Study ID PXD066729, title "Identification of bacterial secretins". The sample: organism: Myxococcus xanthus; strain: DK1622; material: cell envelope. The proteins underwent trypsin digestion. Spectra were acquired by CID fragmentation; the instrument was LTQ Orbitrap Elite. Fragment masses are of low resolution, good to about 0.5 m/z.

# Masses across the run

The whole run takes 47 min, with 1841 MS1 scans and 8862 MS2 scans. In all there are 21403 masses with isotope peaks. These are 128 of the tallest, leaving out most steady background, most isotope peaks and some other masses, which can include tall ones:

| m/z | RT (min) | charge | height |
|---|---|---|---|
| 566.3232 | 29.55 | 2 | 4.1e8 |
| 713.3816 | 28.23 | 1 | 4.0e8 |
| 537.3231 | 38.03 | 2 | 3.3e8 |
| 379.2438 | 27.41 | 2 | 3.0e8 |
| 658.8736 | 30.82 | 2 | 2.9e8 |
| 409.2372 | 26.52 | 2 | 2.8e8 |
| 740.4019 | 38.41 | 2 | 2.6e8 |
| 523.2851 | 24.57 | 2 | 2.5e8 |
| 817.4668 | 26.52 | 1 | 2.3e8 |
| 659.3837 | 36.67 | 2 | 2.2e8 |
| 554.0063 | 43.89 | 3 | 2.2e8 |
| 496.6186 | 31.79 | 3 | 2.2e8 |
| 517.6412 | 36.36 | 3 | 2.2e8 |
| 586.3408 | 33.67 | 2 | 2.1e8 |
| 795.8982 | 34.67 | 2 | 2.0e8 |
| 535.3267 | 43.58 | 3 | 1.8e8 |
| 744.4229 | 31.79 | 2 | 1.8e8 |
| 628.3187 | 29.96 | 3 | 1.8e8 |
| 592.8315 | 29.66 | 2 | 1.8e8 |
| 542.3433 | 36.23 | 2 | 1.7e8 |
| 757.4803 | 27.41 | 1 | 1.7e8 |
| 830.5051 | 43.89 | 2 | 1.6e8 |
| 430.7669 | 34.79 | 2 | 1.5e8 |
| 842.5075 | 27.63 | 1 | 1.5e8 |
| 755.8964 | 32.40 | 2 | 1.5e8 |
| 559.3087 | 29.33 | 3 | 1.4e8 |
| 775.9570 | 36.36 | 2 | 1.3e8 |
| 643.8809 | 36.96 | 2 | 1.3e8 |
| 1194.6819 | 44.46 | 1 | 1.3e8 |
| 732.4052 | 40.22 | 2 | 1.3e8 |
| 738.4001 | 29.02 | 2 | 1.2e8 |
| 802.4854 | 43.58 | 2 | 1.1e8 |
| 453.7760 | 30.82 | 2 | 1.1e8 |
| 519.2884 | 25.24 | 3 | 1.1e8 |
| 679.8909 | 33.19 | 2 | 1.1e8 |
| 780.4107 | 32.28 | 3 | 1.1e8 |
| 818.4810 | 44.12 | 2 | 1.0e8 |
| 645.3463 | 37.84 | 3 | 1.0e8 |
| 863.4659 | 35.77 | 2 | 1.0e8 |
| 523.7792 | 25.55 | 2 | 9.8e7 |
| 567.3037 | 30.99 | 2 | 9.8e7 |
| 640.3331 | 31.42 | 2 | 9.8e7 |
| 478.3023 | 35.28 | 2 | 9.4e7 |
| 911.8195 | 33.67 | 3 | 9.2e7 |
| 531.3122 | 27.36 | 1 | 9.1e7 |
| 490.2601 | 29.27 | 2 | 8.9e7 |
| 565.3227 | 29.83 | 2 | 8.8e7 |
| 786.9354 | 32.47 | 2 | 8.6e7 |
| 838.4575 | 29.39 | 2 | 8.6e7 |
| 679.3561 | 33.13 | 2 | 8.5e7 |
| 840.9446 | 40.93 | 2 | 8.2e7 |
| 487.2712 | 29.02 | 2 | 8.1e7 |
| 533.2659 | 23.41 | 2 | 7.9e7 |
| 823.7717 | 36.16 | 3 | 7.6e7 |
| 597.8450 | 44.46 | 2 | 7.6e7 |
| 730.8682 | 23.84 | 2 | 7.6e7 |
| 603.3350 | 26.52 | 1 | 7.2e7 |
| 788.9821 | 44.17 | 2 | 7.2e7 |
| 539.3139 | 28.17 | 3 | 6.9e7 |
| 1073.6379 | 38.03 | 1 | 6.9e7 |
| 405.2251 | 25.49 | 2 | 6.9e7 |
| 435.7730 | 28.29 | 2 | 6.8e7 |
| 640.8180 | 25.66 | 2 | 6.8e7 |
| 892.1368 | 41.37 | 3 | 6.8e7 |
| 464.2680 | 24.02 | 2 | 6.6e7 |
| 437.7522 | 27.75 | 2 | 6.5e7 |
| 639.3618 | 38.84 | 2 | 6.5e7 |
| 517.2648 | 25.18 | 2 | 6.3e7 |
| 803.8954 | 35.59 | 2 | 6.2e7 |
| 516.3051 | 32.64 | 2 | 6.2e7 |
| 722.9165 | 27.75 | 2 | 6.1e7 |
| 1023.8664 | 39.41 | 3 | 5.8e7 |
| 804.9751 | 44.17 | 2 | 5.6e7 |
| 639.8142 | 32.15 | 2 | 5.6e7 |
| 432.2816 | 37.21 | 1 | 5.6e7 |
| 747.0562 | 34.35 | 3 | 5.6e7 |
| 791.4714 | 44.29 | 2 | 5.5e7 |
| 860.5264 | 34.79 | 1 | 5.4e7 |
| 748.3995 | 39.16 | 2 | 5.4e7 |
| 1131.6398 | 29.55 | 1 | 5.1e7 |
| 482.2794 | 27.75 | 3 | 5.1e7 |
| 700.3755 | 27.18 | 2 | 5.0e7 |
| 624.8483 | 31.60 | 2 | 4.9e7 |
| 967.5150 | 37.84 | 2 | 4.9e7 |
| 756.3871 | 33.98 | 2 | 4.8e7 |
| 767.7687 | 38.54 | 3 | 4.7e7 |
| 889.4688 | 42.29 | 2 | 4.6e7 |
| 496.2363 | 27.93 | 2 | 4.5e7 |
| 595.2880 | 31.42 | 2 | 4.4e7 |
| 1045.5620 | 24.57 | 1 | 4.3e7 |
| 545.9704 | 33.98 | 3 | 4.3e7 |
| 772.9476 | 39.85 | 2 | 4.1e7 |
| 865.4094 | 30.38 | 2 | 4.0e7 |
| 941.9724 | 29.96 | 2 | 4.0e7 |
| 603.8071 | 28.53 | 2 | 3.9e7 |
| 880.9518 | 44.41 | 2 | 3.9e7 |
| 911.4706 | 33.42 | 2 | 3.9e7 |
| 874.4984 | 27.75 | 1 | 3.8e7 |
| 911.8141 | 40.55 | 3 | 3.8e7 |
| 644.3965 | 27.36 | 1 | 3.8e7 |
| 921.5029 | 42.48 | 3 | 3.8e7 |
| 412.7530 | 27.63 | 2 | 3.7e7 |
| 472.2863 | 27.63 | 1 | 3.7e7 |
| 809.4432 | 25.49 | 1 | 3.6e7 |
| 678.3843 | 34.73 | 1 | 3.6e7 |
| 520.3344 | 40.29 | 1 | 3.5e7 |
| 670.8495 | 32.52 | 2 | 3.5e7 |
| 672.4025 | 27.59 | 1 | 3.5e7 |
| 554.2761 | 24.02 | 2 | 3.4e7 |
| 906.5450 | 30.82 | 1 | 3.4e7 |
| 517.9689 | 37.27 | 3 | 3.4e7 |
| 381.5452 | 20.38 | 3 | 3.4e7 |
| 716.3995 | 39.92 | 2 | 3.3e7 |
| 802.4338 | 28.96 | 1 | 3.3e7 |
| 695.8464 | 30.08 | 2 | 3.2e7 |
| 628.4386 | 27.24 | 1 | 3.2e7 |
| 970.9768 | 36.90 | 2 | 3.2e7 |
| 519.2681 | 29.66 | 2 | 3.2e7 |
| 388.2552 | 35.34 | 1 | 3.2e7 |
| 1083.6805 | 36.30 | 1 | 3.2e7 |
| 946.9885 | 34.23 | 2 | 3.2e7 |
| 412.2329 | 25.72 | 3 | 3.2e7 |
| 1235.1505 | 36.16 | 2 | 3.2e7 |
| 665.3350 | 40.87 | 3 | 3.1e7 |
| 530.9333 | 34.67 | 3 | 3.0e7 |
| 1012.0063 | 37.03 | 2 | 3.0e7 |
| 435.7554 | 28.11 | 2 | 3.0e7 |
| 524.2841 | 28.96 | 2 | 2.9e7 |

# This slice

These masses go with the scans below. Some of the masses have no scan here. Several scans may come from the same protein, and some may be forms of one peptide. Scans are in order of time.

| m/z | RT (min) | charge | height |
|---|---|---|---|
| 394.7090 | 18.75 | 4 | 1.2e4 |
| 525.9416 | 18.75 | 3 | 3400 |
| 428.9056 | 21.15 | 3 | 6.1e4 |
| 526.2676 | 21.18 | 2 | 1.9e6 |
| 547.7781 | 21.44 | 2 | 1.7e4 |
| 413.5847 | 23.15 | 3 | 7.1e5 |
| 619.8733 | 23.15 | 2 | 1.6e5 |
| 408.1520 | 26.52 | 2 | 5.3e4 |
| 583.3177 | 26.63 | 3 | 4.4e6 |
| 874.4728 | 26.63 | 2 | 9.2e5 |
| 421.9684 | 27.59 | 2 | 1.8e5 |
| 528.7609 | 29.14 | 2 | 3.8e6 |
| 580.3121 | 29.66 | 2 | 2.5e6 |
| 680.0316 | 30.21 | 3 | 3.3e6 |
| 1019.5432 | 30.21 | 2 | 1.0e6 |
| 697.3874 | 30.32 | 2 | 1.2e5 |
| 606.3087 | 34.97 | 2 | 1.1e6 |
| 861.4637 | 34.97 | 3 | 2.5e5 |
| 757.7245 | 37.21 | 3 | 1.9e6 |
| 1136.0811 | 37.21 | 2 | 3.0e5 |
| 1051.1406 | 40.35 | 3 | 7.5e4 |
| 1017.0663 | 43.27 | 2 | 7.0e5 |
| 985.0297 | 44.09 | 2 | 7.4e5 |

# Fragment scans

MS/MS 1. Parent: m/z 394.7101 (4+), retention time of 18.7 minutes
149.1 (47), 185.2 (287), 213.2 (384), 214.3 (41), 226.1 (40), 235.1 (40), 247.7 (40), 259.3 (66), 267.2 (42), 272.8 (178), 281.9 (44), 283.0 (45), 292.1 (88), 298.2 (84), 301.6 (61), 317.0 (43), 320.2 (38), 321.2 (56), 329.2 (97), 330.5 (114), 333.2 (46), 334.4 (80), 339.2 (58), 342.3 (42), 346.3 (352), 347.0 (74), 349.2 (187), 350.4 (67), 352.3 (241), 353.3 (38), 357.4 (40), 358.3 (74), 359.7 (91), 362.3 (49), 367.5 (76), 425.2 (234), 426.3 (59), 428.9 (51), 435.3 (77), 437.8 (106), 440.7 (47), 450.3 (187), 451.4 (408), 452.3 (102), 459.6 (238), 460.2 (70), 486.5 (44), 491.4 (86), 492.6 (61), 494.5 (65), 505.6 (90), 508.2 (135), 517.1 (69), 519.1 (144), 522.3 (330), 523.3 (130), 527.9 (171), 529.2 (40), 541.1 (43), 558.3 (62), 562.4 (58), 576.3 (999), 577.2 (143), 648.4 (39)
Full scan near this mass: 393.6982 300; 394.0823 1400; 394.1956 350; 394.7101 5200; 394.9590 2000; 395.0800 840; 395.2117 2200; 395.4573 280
Hits:
1. RVEHHELIHSYR: 95%
Protein: Deoxynucleoside kinase family protein (MXAN_2591, Q1D963, Myxococcus xanthus)
Interpreted peaks: 425.2 [y(3)]; 213.2 [y(3)++]; 562.4 [y(4)]; 459.6 [y(7)++]; 527.9 [y(8)++]; 352.3 [y(8)+++]; 522.3 [b(4)]; 330.5 [b(5)++]; 451.4 [b(7)++]; 508.2 [b(8)++]; 576.3 [b(9)++]; 426.3 [y(3) iso1]; 523.3 [b(4) iso1]

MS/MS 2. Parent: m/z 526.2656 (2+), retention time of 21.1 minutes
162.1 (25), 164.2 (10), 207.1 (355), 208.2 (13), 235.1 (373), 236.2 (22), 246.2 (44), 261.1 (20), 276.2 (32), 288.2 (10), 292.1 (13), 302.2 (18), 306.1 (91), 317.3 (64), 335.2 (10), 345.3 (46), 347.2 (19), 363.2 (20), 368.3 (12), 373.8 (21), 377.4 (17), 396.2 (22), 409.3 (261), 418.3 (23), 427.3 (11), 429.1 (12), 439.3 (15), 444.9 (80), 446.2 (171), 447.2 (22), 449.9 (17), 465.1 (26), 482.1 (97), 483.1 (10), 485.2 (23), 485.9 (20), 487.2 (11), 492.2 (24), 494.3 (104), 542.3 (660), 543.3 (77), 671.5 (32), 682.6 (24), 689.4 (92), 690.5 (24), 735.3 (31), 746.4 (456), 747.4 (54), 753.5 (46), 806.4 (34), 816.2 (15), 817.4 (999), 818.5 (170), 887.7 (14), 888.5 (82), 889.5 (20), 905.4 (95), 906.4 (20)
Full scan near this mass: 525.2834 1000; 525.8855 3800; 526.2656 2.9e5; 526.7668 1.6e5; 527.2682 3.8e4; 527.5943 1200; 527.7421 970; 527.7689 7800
Hits:
1. YAAGM(+15.99)PQAVK: 99%
Protein: DUF3817 domain-containing protein (MXAN_7409, Q1CVQ8, Myxococcus xanthus)
Interpreted peaks: 246.2 [y(2)]; 317.3 [y(3)]; 542.3 [y(5)]; 689.4 [y(6)]; 746.4 [y(7)]; 373.8 [y(7)++]; 817.4 [y(8)]; 409.3 [y(8)++]; 888.5 [y(9)]; 444.9 [y(9)++]; 235.1 [b(2)]; 306.1 [b(3)]; 735.3 [b(7)]; 806.4 [b(8)]; 905.4 [b(9)]; 671.5 [y(6)-H2O]; 492.2 [b(5)-H2O]; 207.1 [a(2)]; 482.1 [a(5)]; 543.3 [y(5) iso1]; 690.5 [y(6) iso1]; 747.4 [y(7) iso1]; 818.5 [y(8) iso1]; 889.5 [y(9) iso1]; 906.4 [b(9) iso1]

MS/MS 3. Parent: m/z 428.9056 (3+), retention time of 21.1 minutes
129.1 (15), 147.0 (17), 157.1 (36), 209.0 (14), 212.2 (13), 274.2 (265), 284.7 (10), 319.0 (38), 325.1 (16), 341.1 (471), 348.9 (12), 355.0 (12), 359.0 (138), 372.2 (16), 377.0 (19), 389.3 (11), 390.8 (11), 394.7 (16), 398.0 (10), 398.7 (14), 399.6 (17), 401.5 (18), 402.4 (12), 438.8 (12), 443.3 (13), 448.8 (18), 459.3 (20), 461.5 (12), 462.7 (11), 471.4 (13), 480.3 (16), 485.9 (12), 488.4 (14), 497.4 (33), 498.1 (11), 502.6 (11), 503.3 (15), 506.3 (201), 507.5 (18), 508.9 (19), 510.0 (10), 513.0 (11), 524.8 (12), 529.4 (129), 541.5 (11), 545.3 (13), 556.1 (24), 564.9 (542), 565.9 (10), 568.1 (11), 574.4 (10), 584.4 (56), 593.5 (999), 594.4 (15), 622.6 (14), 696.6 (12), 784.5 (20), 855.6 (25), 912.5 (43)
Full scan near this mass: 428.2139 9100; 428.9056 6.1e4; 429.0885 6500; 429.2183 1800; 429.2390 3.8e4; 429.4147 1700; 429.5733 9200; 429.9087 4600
Hits:
1. VGASRPQTVDVR: 99%
Protein: Sigma-54 dependent transcriptional regulator, Fis family (MXAN_2501, Q1D9F3, Myxococcus xanthus)
Interpreted peaks: 274.2 [y(2)]; 359.0 [y(6)++]; 529.4 [y(9)++]; 564.9 [y(10)++]; 593.5 [y(11)++]; 506.3 [b(10)++]; 584.4 [y(11)-H2O++]; 497.4 [b(10)-H2O++]

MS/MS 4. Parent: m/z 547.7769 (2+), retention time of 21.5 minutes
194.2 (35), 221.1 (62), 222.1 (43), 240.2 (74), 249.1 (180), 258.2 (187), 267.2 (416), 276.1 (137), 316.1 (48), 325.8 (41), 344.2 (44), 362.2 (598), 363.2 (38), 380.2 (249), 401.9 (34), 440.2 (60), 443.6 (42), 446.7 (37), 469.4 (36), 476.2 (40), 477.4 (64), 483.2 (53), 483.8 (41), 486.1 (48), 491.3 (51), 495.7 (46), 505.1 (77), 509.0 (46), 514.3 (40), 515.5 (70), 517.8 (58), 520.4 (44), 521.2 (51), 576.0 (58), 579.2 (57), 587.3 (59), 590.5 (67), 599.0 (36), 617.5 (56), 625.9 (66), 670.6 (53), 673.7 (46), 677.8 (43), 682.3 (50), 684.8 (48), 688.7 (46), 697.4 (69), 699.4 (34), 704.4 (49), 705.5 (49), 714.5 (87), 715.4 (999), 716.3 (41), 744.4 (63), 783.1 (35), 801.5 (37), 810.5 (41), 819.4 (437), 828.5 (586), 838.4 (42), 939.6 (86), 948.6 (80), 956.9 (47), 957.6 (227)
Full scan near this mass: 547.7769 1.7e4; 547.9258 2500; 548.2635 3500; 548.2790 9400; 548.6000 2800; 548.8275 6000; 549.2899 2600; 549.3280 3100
Hits:
1. HEIPLNDEK: 99%
Protein: DNA polymerase III subunit alpha (dnaE, Q1D042, Myxococcus xanthus)
Interpreted peaks: 276.1 [y(2)]; 715.4 [y(6)]; 828.5 [y(7)]; 957.6 [y(8)]; 267.2 [b(2)]; 380.2 [b(3)]; 477.4 [b(4)]; 590.5 [b(5)]; 704.4 [b(6)]; 819.4 [b(7)]; 948.6 [b(8)]; 258.2 [y(2)-H2O]; 697.4 [y(6)-H2O]; 810.5 [y(7)-H2O]; 939.6 [y(8)-H2O]; 249.1 [b(2)-H2O]; 362.2 [b(3)-H2O]; 801.5 [b(7)-H2O]; 363.2 [b(3)-H2O iso1]; 716.3 [y(6) iso1]

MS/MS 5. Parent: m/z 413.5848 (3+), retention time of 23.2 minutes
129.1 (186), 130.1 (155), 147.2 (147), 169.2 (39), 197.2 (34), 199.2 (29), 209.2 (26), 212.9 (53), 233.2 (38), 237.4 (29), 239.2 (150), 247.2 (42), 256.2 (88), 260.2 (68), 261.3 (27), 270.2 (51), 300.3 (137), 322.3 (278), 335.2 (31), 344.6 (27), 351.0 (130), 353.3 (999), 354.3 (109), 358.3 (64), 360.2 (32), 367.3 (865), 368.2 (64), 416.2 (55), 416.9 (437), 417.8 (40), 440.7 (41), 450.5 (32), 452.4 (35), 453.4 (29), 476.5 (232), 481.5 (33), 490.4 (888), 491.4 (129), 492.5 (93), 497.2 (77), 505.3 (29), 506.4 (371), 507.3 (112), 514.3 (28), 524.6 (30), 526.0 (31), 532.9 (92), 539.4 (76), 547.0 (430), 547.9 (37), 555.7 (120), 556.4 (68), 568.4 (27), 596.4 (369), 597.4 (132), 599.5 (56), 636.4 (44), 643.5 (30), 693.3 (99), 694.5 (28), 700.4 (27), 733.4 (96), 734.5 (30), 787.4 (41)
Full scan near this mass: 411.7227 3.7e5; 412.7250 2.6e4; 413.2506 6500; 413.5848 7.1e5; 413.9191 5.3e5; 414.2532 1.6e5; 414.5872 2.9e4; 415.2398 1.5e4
Hits:
1. VRPVSGHVFLK: 99%
Protein: Outer membrane beta-barrel domain-containing protein (MXAN_2540, Q1D9B4, Myxococcus xanthus)
Interpreted peaks: 147.2 [y(1)]; 260.2 [y(2)]; 506.4 [y(4)]; 643.5 [y(5)]; 322.3 [y(5)++]; 700.4 [y(6)]; 351.0 [y(6)++]; 787.4 [y(7)]; 256.2 [b(2)]; 353.3 [b(3)]; 452.4 [b(4)]; 539.4 [b(5)]; 270.2 [b(5)++]; 596.4 [b(6)]; 733.4 [b(7)]; 367.3 [b(7)++]; 416.9 [b(8)++]; 490.4 [b(9)++]; 547.0 [b(10)++]; 239.2 [b(2)-NH3]; 335.2 [b(3)-H2O]; 354.3 [b(3) iso1]; 507.3 [y(4) iso1]; 597.4 [b(6) iso1]; 734.5 [b(7) iso1]

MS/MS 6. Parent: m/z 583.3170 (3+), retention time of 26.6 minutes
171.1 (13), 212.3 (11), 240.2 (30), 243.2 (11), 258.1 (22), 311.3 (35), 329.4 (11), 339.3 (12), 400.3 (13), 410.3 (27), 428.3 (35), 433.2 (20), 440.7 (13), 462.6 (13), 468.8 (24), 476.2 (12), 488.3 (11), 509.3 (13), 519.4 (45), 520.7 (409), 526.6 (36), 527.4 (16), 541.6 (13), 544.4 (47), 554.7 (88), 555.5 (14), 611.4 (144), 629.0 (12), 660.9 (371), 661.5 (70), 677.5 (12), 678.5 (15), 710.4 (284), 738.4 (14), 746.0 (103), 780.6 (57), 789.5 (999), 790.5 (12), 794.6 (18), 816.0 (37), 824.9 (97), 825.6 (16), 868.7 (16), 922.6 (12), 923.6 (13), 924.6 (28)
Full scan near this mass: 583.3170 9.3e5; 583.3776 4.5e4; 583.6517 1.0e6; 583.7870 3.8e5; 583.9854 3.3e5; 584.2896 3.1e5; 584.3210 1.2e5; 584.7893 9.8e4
Hits:
1. VASAVVIATAGTGAEM(+15.99)KR: 99%
Protein: Lipoprotein (MXAN_2710, Q1D8U6, Myxococcus xanthus)
Interpreted peaks: 468.8 [y(9)++]; 519.4 [y(10)++]; 554.7 [y(11)++]; 611.4 [y(12)++]; 660.9 [y(13)++]; 710.4 [y(14)++]; 746.0 [y(15)++]; 789.5 [y(16)++]; 824.9 [y(17)++]; 258.1 [b(3)]; 428.3 [b(5)]; 780.6 [y(16)-H2O++]; 816.0 [y(17)-H2O++]; 240.2 [b(3)-H2O]; 311.3 [b(4)-H2O]; 410.3 [b(5)-H2O]

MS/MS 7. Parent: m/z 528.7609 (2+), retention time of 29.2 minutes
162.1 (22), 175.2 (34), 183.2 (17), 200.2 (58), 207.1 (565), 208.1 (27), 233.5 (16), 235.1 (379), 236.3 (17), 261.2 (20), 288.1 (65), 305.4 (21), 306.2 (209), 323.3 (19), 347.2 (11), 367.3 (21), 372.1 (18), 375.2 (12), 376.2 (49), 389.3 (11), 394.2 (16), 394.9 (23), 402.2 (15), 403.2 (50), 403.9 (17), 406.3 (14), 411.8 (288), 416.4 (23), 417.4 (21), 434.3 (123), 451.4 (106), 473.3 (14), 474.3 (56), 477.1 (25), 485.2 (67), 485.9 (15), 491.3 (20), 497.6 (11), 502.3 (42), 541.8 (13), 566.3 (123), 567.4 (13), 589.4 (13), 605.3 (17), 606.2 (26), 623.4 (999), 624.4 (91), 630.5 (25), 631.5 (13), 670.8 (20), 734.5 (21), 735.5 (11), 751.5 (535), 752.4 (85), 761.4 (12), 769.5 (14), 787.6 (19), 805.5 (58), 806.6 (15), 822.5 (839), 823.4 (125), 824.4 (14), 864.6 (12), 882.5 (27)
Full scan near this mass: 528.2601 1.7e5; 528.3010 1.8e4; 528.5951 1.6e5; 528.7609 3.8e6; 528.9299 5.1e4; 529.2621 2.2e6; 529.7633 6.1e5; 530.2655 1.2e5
Hits:
1. SFAQGDYLR: 99%
Protein: Membrane protein (MXAN_1621, Q1DBV0, Myxococcus xanthus)
Interpreted peaks: 175.2 [y(1)]; 451.4 [y(3)]; 566.3 [y(4)]; 623.4 [y(5)]; 751.5 [y(6)]; 376.2 [y(6)++]; 822.5 [y(7)]; 411.8 [y(7)++]; 485.2 [y(8)++]; 235.1 [b(2)]; 306.2 [b(3)]; 434.3 [b(4)]; 606.2 [b(6)]; 882.5 [b(8)]; 734.5 [y(6)-NH3]; 367.3 [y(6)-H2O++]; 805.5 [y(7)-NH3]; 288.1 [b(3)-H2O]; 416.4 [b(4)-H2O]; 474.3 [b(5)-NH3]; 207.1 [a(2)]; 567.4 [y(4) iso1]; 624.4 [y(5) iso1]; 735.5 [y(6)-NH3 iso1]; 752.4 [y(6) iso1]; 806.6 [y(7)-NH3 iso1]; 823.4 [y(7) iso1]

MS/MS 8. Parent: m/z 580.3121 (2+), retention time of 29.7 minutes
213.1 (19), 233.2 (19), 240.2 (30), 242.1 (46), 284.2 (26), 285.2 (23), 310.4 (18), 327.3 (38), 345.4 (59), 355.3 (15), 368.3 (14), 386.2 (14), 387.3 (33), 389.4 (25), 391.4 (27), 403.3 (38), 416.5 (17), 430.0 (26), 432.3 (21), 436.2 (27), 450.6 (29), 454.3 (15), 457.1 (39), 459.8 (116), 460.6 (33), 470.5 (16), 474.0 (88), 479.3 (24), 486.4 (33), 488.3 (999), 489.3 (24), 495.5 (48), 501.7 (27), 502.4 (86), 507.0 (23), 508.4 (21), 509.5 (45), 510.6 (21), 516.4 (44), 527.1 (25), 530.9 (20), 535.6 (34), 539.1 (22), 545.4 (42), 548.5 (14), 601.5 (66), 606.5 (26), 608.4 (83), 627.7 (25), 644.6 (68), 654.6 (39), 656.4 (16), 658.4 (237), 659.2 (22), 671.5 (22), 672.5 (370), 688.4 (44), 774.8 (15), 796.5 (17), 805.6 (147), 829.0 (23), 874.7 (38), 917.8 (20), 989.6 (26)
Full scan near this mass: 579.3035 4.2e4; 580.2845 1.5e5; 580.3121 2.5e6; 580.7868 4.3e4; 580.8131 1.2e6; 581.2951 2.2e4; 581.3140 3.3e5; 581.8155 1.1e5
Hits:
1. VAALM(+15.99)GIPTDR: 99%
Protein: Branched-chain amino acid ABC transporter, permease protein LivH (livH, Q1CXU2, Myxococcus xanthus)
Interpreted peaks: 391.4 [y(3)]; 488.3 [y(4)]; 601.5 [y(5)]; 658.4 [y(6)]; 805.6 [y(7)]; 459.8 [y(8)++]; 989.6 [y(9)]; 242.1 [b(3)]; 502.4 [b(5)]; 672.5 [b(7)]; 654.6 [b(7)-H2O]; 327.3 [a(4)]; 489.3 [y(4) iso1]; 659.2 [y(6) iso1]

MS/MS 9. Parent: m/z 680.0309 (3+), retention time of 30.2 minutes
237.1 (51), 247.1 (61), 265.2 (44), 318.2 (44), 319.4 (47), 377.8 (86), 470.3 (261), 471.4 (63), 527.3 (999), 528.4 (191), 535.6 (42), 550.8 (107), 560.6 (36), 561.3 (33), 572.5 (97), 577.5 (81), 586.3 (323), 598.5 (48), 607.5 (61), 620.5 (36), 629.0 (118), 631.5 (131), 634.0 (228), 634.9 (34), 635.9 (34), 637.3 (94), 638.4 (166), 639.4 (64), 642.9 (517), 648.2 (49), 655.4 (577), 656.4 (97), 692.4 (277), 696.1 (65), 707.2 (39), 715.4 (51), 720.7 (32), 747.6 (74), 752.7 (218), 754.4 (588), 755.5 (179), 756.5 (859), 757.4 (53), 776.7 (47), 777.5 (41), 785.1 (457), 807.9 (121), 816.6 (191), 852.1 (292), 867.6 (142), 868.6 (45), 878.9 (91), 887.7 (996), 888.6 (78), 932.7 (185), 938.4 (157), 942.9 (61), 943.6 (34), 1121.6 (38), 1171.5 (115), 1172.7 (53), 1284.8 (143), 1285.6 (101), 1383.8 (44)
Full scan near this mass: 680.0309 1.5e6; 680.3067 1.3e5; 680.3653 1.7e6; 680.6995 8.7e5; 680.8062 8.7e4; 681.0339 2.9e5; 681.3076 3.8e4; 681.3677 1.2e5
Hits:
1. YTAAQLEGHEAIVQGPVVR: 99%
Protein: Lipoprotein (MXAN_2710, Q1D8U6, Myxococcus xanthus)
Interpreted peaks: 470.3 [y(4)]; 527.3 [y(5)]; 655.4 [y(6)]; 754.4 [y(7)]; 377.8 [y(7)++]; 867.6 [y(8)]; 631.5 [y(12)++]; 696.1 [y(13)++]; 752.7 [y(14)++]; 816.6 [y(15)++]; 852.1 [y(16)++]; 887.7 [y(17)++]; 265.2 [b(2)]; 550.8 [b(10)++]; 1171.5 [b(11)]; 586.3 [b(11)++]; 1284.8 [b(12)]; 642.9 [b(12)++]; 1383.8 [b(13)]; 692.4 [b(13)++]; 756.5 [b(14)++]; 785.1 [b(15)++]; 932.7 [b(18)++]; 637.3 [y(6)-H2O]; 638.4 [y(6)-NH3]; 247.1 [b(2)-H2O]; 318.2 [b(3)-H2O]; 577.5 [b(11)-H2O++]; 634.0 [b(12)-H2O++]; 747.6 [b(14)-H2O++]; 237.1 [a(2)]; 938.4 [y(18)++ or y(9)]; 471.4 [y(4) iso1]; 528.4 [y(5) iso1]; 639.4 [y(6)-NH3 iso1]; 656.4 [y(6) iso1]; 755.5 [y(7) iso1]; 868.6 [y(8) iso1]; 1172.7 [b(11) iso1]; 1285.6 [b(12) iso1]

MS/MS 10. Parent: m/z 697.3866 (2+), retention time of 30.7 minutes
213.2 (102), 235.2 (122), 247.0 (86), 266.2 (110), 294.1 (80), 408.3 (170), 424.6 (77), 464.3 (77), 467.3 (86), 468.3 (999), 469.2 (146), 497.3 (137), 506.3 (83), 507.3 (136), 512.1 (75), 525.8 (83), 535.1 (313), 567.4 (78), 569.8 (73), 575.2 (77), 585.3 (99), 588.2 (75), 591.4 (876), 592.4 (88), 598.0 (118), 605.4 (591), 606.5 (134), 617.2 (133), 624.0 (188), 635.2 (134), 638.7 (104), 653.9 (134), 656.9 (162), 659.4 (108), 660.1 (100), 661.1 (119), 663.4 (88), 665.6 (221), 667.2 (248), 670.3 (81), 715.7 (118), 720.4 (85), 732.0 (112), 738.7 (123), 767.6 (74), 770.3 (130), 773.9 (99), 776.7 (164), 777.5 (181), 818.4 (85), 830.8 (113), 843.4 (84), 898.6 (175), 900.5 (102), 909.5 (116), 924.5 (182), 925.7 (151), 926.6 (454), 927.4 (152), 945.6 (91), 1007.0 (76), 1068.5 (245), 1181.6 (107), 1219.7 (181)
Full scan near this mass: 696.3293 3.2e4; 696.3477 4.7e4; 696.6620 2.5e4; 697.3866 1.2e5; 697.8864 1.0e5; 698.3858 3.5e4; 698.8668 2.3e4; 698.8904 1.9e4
Hits:
1. VLLGSFGDHPPVR: 99%
Protein: Probable potassium transport system protein Kup (kup, Q1DFF8, Myxococcus xanthus)
Interpreted peaks: 468.3 [y(4)]; 605.4 [y(5)]; 720.4 [y(6)]; 777.5 [y(7)]; 924.5 [y(8)]; 506.3 [y(9)++]; 1068.5 [y(10)]; 535.1 [y(10)++]; 1181.6 [y(11)]; 591.4 [y(11)++]; 213.2 [b(2)]; 926.6 [b(9)]; 1219.7 [b(12)]; 588.2 [y(5)-NH3]; 469.2 [y(4) iso1]; 606.5 [y(5) iso1]; 927.4 [b(9) iso1]

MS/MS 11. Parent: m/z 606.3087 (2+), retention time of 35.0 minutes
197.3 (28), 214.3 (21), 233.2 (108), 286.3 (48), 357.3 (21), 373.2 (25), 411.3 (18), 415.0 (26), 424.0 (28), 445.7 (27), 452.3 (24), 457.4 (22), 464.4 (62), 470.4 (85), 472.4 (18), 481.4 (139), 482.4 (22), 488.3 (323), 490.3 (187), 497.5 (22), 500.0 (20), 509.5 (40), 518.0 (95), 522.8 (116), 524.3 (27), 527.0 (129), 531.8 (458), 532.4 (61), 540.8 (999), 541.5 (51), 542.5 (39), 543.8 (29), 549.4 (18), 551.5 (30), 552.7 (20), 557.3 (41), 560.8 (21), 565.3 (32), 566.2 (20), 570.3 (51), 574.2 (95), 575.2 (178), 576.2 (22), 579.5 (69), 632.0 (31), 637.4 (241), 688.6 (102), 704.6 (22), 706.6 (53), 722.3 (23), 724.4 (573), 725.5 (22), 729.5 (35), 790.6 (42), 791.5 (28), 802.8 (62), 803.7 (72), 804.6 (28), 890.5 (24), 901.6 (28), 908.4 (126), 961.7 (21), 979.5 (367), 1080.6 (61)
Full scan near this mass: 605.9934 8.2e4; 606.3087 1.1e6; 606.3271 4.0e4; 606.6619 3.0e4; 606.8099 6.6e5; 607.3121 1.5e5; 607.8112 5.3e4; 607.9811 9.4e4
Hits:
1. GRFEFSPSATL: 99%
Protein: Outer membrane beta-barrel domain-containing protein (MXAN_2540, Q1D9B4, Myxococcus xanthus)
Interpreted peaks: 233.2 [y(2)]; 488.3 [y(5)]; 575.2 [y(6)]; 214.3 [b(2)]; 490.3 [b(4)]; 637.4 [b(5)]; 724.4 [b(6)]; 908.4 [b(8)]; 979.5 [b(9)]; 1080.6 [b(10)]; 540.8 [b(10)++]; 286.3 [y(3)-H2O]; 373.2 [y(4)-H2O]; 470.4 [y(5)-H2O]; 557.3 [y(6)-H2O]; 197.3 [b(2)-NH3]; 472.4 [b(4)-H2O]; 890.5 [b(8)-H2O]; 481.4 [b(9)-H2O++]; 531.8 [b(10)-H2O++]; 576.2 [y(6) iso1]; 725.5 [b(6) iso1]

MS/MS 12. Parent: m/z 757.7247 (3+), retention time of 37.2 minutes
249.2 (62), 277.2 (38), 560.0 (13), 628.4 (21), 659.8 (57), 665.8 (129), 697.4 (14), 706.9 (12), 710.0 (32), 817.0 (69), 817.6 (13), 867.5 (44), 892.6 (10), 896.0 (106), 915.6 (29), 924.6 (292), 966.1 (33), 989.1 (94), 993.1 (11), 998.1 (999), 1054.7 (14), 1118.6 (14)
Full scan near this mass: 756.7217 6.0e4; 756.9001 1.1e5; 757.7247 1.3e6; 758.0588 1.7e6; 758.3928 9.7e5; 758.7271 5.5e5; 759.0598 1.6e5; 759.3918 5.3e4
Hits:
1. YIFGGTLTYHPM(+15.99)ETLGVSLR: 90%
Protein: Outer membrane beta-barrel domain-containing protein (MXAN_2540, Q1D9B4, Myxococcus xanthus)
Interpreted peaks: 1118.6 [y(10)]; 628.4 [y(11)++]; 710.0 [y(12)++]; 817.0 [y(14)++]; 867.5 [y(15)++]; 896.0 [y(16)++]; 924.6 [y(17)++]; 998.1 [y(18)++]; 665.8 [y(18)+++]; 277.2 [b(2)]; 915.6 [y(17)-H2O++]; 989.1 [y(18)-H2O++]; 659.8 [y(18)-H2O+++]; 249.2 [a(2)]

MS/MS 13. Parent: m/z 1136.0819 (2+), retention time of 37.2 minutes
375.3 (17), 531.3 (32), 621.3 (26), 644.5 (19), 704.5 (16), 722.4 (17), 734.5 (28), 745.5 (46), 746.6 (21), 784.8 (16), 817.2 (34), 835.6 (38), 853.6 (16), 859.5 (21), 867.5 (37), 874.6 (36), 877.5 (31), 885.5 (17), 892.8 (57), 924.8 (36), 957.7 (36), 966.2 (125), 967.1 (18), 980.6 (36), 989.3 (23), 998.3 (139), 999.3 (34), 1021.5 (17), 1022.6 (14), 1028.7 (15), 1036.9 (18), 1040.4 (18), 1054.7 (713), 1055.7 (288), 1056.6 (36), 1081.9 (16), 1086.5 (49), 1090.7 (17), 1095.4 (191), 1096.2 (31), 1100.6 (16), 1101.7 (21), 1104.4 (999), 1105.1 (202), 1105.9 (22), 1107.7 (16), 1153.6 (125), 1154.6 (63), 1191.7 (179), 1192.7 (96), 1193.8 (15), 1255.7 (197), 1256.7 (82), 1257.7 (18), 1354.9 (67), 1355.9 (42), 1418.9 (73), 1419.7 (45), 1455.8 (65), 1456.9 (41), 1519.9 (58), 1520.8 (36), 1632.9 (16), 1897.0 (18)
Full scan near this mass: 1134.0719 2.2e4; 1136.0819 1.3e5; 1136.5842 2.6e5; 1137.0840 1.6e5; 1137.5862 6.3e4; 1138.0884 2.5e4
The same neutral mass as scan 12, at another charge and at about the same time. The peaks in common include that scan's y(14)++, y(15)++, y(17)++ and y(18)++.
Hits:
1. YIFGGTLTYHPM(+15.99)ETLGVSLR: 99%
Protein: Outer membrane beta-barrel domain-containing protein (MXAN_2540, Q1D9B4, Myxococcus xanthus)
Interpreted peaks: 375.3 [y(3)]; 531.3 [y(5)]; 644.5 [y(6)]; 745.5 [y(7)]; 874.6 [y(8)]; 1255.7 [y(11)]; 1418.9 [y(12)]; 1519.9 [y(13)]; 817.2 [y(14)++]; 867.5 [y(15)++]; 924.8 [y(17)++]; 998.3 [y(18)++]; 1054.7 [y(19)++]; 1153.6 [b(10)]; 1897.0 [b(17)]; 1100.6 [y(10)-H2O]; 1101.7 [y(10)-NH3]; 621.3 [b(6)-H2O]; 734.5 [b(7)-H2O]; 835.6 [b(8)-H2O]; 746.6 [y(7) iso1]; 1154.6 [b(10) iso1]; 1256.7 [y(11) iso1]; 1419.7 [y(12) iso1]; 1520.8 [y(13) iso1]

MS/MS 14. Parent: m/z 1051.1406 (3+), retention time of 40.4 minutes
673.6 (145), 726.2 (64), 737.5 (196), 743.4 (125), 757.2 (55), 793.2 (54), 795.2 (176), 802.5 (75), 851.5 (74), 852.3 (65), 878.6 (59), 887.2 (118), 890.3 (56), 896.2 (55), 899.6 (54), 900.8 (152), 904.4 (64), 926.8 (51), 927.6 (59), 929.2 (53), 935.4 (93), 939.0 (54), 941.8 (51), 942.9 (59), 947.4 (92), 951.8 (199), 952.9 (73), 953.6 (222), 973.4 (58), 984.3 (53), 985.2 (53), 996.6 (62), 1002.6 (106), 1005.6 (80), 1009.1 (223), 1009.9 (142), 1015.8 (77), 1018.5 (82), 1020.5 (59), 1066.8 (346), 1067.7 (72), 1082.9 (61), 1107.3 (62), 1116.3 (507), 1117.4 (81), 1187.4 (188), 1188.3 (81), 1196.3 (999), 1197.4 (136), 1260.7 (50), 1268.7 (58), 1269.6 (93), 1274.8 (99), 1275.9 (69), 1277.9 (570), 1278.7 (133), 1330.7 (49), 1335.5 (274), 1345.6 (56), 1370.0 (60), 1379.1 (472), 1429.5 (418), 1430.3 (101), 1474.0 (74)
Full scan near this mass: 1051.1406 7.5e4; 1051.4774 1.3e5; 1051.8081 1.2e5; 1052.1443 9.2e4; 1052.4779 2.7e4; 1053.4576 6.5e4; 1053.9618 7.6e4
Hits:
1. FFTSDYC(+57.02)VDDEAIDGAASFTHEVVATGAR: 99%
Protein: Haloacid dehalogenase-like hydrolase (MXAN_2665, Q1D8Y9, Myxococcus xanthus)
Interpreted peaks: 802.5 [y(8)]; 1274.8 [y(12)]; 1345.6 [y(13)]; 737.5 [y(15)++]; 795.2 [y(16)++]; 851.5 [y(17)++]; 887.2 [y(18)++]; 951.8 [y(19)++]; 1009.1 [y(20)++]; 1066.8 [y(21)++]; 1116.3 [y(22)++]; 1196.3 [y(23)++]; 1277.9 [y(24)++]; 1335.5 [y(25)++]; 1379.1 [y(26)++]; 1429.5 [y(27)++]; 1020.5 [b(8)]; 743.4 [b(6)-H2O]; 673.6 [y(13)++ or y(7)]; 1275.9 [y(12) iso1]

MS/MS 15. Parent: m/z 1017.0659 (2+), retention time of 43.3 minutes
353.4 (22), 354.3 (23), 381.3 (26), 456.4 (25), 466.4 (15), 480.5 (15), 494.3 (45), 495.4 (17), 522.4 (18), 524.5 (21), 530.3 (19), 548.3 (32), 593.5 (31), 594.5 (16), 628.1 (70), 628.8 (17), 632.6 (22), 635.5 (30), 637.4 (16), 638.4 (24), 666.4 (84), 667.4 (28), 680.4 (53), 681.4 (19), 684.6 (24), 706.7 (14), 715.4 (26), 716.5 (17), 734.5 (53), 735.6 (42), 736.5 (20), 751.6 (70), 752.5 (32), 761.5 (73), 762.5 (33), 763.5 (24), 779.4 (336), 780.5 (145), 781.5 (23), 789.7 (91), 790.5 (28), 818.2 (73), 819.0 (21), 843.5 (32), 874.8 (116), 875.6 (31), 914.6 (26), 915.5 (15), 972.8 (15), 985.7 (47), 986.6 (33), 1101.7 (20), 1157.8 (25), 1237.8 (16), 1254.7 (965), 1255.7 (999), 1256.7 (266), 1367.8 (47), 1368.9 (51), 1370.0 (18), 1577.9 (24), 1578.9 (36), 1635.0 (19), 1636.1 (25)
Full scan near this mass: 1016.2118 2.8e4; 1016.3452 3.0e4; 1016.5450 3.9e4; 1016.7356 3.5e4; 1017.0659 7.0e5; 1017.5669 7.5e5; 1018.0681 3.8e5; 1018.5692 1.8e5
Hits:
1. VWLGPLLPGDAAQNAELLR: 99%
Protein: Membrane protein (MXAN_1621, Q1DBV0, Myxococcus xanthus)
Interpreted peaks: 530.3 [y(4)]; 715.4 [y(6)]; 843.5 [y(7)]; 914.6 [y(8)]; 985.7 [y(9)]; 1157.8 [y(11)]; 1254.7 [y(12)]; 1367.8 [y(13)]; 684.6 [y(13)++]; 1577.9 [y(15)]; 789.7 [y(15)++]; 818.2 [y(16)++]; 874.8 [y(17)++]; 456.4 [b(4)]; 666.4 [b(6)]; 779.4 [b(7)]; 381.3 [b(3)-H2O]; 761.5 [b(7)-H2O]; 1101.7 [b(11)-H2O]; 638.4 [a(6)]; 751.6 [a(7)]; 667.4 [b(6) iso1]; 780.5 [b(7) iso1]; 986.6 [y(9) iso1]

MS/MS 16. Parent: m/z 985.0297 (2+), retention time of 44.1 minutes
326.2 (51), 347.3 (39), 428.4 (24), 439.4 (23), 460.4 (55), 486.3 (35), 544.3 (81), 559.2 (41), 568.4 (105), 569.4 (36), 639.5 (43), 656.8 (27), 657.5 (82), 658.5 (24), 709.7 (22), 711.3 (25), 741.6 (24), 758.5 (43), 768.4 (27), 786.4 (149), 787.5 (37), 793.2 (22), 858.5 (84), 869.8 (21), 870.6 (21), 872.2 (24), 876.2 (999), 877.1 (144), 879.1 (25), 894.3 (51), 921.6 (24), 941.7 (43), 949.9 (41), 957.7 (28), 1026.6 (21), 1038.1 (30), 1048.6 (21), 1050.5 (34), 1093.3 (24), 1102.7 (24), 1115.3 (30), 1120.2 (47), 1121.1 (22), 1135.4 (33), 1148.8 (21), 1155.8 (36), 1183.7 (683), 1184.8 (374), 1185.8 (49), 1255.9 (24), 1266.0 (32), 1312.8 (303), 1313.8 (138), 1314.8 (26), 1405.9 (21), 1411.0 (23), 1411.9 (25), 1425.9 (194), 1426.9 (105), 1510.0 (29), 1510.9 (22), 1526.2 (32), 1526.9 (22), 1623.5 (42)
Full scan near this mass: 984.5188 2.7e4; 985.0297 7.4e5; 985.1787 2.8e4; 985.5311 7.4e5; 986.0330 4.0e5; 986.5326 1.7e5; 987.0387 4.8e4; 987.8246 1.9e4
Hits:
1. AFPEVIEPVEWLVIGDR: 99%
Protein: Branched-chain amino acid ABC transporter, permease protein LivH (livH, Q1CXU2, Myxococcus xanthus)
Interpreted peaks: 347.3 [y(3)]; 460.4 [y(4)]; 858.5 [y(7)]; 1183.7 [y(10)]; 1312.8 [y(11)]; 1425.9 [y(12)]; 876.2 [y(15)++]; 544.3 [b(5)]; 657.5 [b(6)]; 786.4 [b(7)]; 1510.0 [b(13)]; 639.5 [b(6)-H2O]; 768.4 [b(7)-H2O]; 758.5 [a(7)]; 658.5 [b(6) iso1]; 787.5 [b(7) iso1]; 1184.8 [y(10) iso1]; 1313.8 [y(11) iso1]; 1426.9 [y(12) iso1]; 1510.9 [b(13) iso1]

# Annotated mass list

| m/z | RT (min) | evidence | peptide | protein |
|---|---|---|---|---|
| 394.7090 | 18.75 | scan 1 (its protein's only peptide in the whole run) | RVEHHELIHSYR | Deoxynucleoside kinase family protein (Q1D963) (rests on one peptide) |
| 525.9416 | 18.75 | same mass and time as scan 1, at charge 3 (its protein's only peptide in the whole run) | RVEHHELIHSYR | Deoxynucleoside kinase family protein (Q1D963) (rests on one peptide) |
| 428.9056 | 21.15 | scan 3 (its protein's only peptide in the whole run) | VGASRPQTVDVR | Sigma-54 dependent transcriptional regulator, Fis family (Q1D9F3) (rests on one peptide) |
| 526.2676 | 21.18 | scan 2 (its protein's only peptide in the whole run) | YAAGM(+15.99)PQAVK | DUF3817 domain-containing protein (Q1CVQ8) (rests on one peptide) |
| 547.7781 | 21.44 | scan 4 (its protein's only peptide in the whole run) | HEIPLNDEK | dnaE (rests on one peptide) |
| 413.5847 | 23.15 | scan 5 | VRPVSGHVFLK | Outer membrane beta-barrel domain-containing protein (Q1D9B4) |
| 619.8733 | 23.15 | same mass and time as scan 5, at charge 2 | VRPVSGHVFLK | Outer membrane beta-barrel domain-containing protein (Q1D9B4) |
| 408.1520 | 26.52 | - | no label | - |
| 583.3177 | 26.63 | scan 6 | VASAVVIATAGTGAEM(+15.99)KR | Lipoprotein (Q1D8U6) |
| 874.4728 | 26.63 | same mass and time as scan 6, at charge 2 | VASAVVIATAGTGAEM(+15.99)KR | Lipoprotein (Q1D8U6) |
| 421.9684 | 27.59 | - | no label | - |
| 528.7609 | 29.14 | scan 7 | SFAQGDYLR | Membrane protein (Q1DBV0) |
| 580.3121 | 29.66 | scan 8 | VAALM(+15.99)GIPTDR | livH |
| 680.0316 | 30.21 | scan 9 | YTAAQLEGHEAIVQGPVVR | Lipoprotein (Q1D8U6) |
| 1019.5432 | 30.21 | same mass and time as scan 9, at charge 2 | YTAAQLEGHEAIVQGPVVR | Lipoprotein (Q1D8U6) |
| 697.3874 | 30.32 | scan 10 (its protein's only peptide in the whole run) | VLLGSFGDHPPVR | kup (rests on one peptide) |
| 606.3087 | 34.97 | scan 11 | GRFEFSPSATL | Outer membrane beta-barrel domain-containing protein (Q1D9B4) |
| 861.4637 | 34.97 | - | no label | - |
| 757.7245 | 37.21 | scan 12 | YIFGGTLTYHPM(+15.99)ETLGVSLR | Outer membrane beta-barrel domain-containing protein (Q1D9B4) |
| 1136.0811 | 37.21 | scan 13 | YIFGGTLTYHPM(+15.99)ETLGVSLR | Outer membrane beta-barrel domain-containing protein (Q1D9B4) |
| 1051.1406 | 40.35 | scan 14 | FFTSDYC(+57.02)VDDEAIDGAASFTHEVVATGAR | Haloacid dehalogenase-like hydrolase (Q1D8Y9) |
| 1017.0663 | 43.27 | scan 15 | VWLGPLLPGDAAQNAELLR | Membrane protein (Q1DBV0) |
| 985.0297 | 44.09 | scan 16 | AFPEVIEPVEWLVIGDR | livH |

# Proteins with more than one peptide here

- Scans 5, 11, 12 and 13: 3 peptides of Outer membrane beta-barrel domain-containing protein (MXAN_2540, Q1D9B4, Myxococcus xanthus). These scans cover residues 47-57, 59-69 and 79-98 of its 256 residues.
- Scans 6 and 9: 2 peptides of Lipoprotein (MXAN_2710, Q1D8U6, Myxococcus xanthus). These scans cover residues 119-136 and 509-527 of its 531 residues.
- Scans 7 and 15: 2 peptides of Membrane protein (MXAN_1621, Q1DBV0, Myxococcus xanthus). These scans cover residues 66-74 and 239-257 of its 294 residues.
- Scans 8 and 16: 2 peptides of Branched-chain amino acid ABC transporter, permease protein LivH (livH, Q1CXU2, Myxococcus xanthus). These scans cover residues 131-147 and 191-201 of its 306 residues.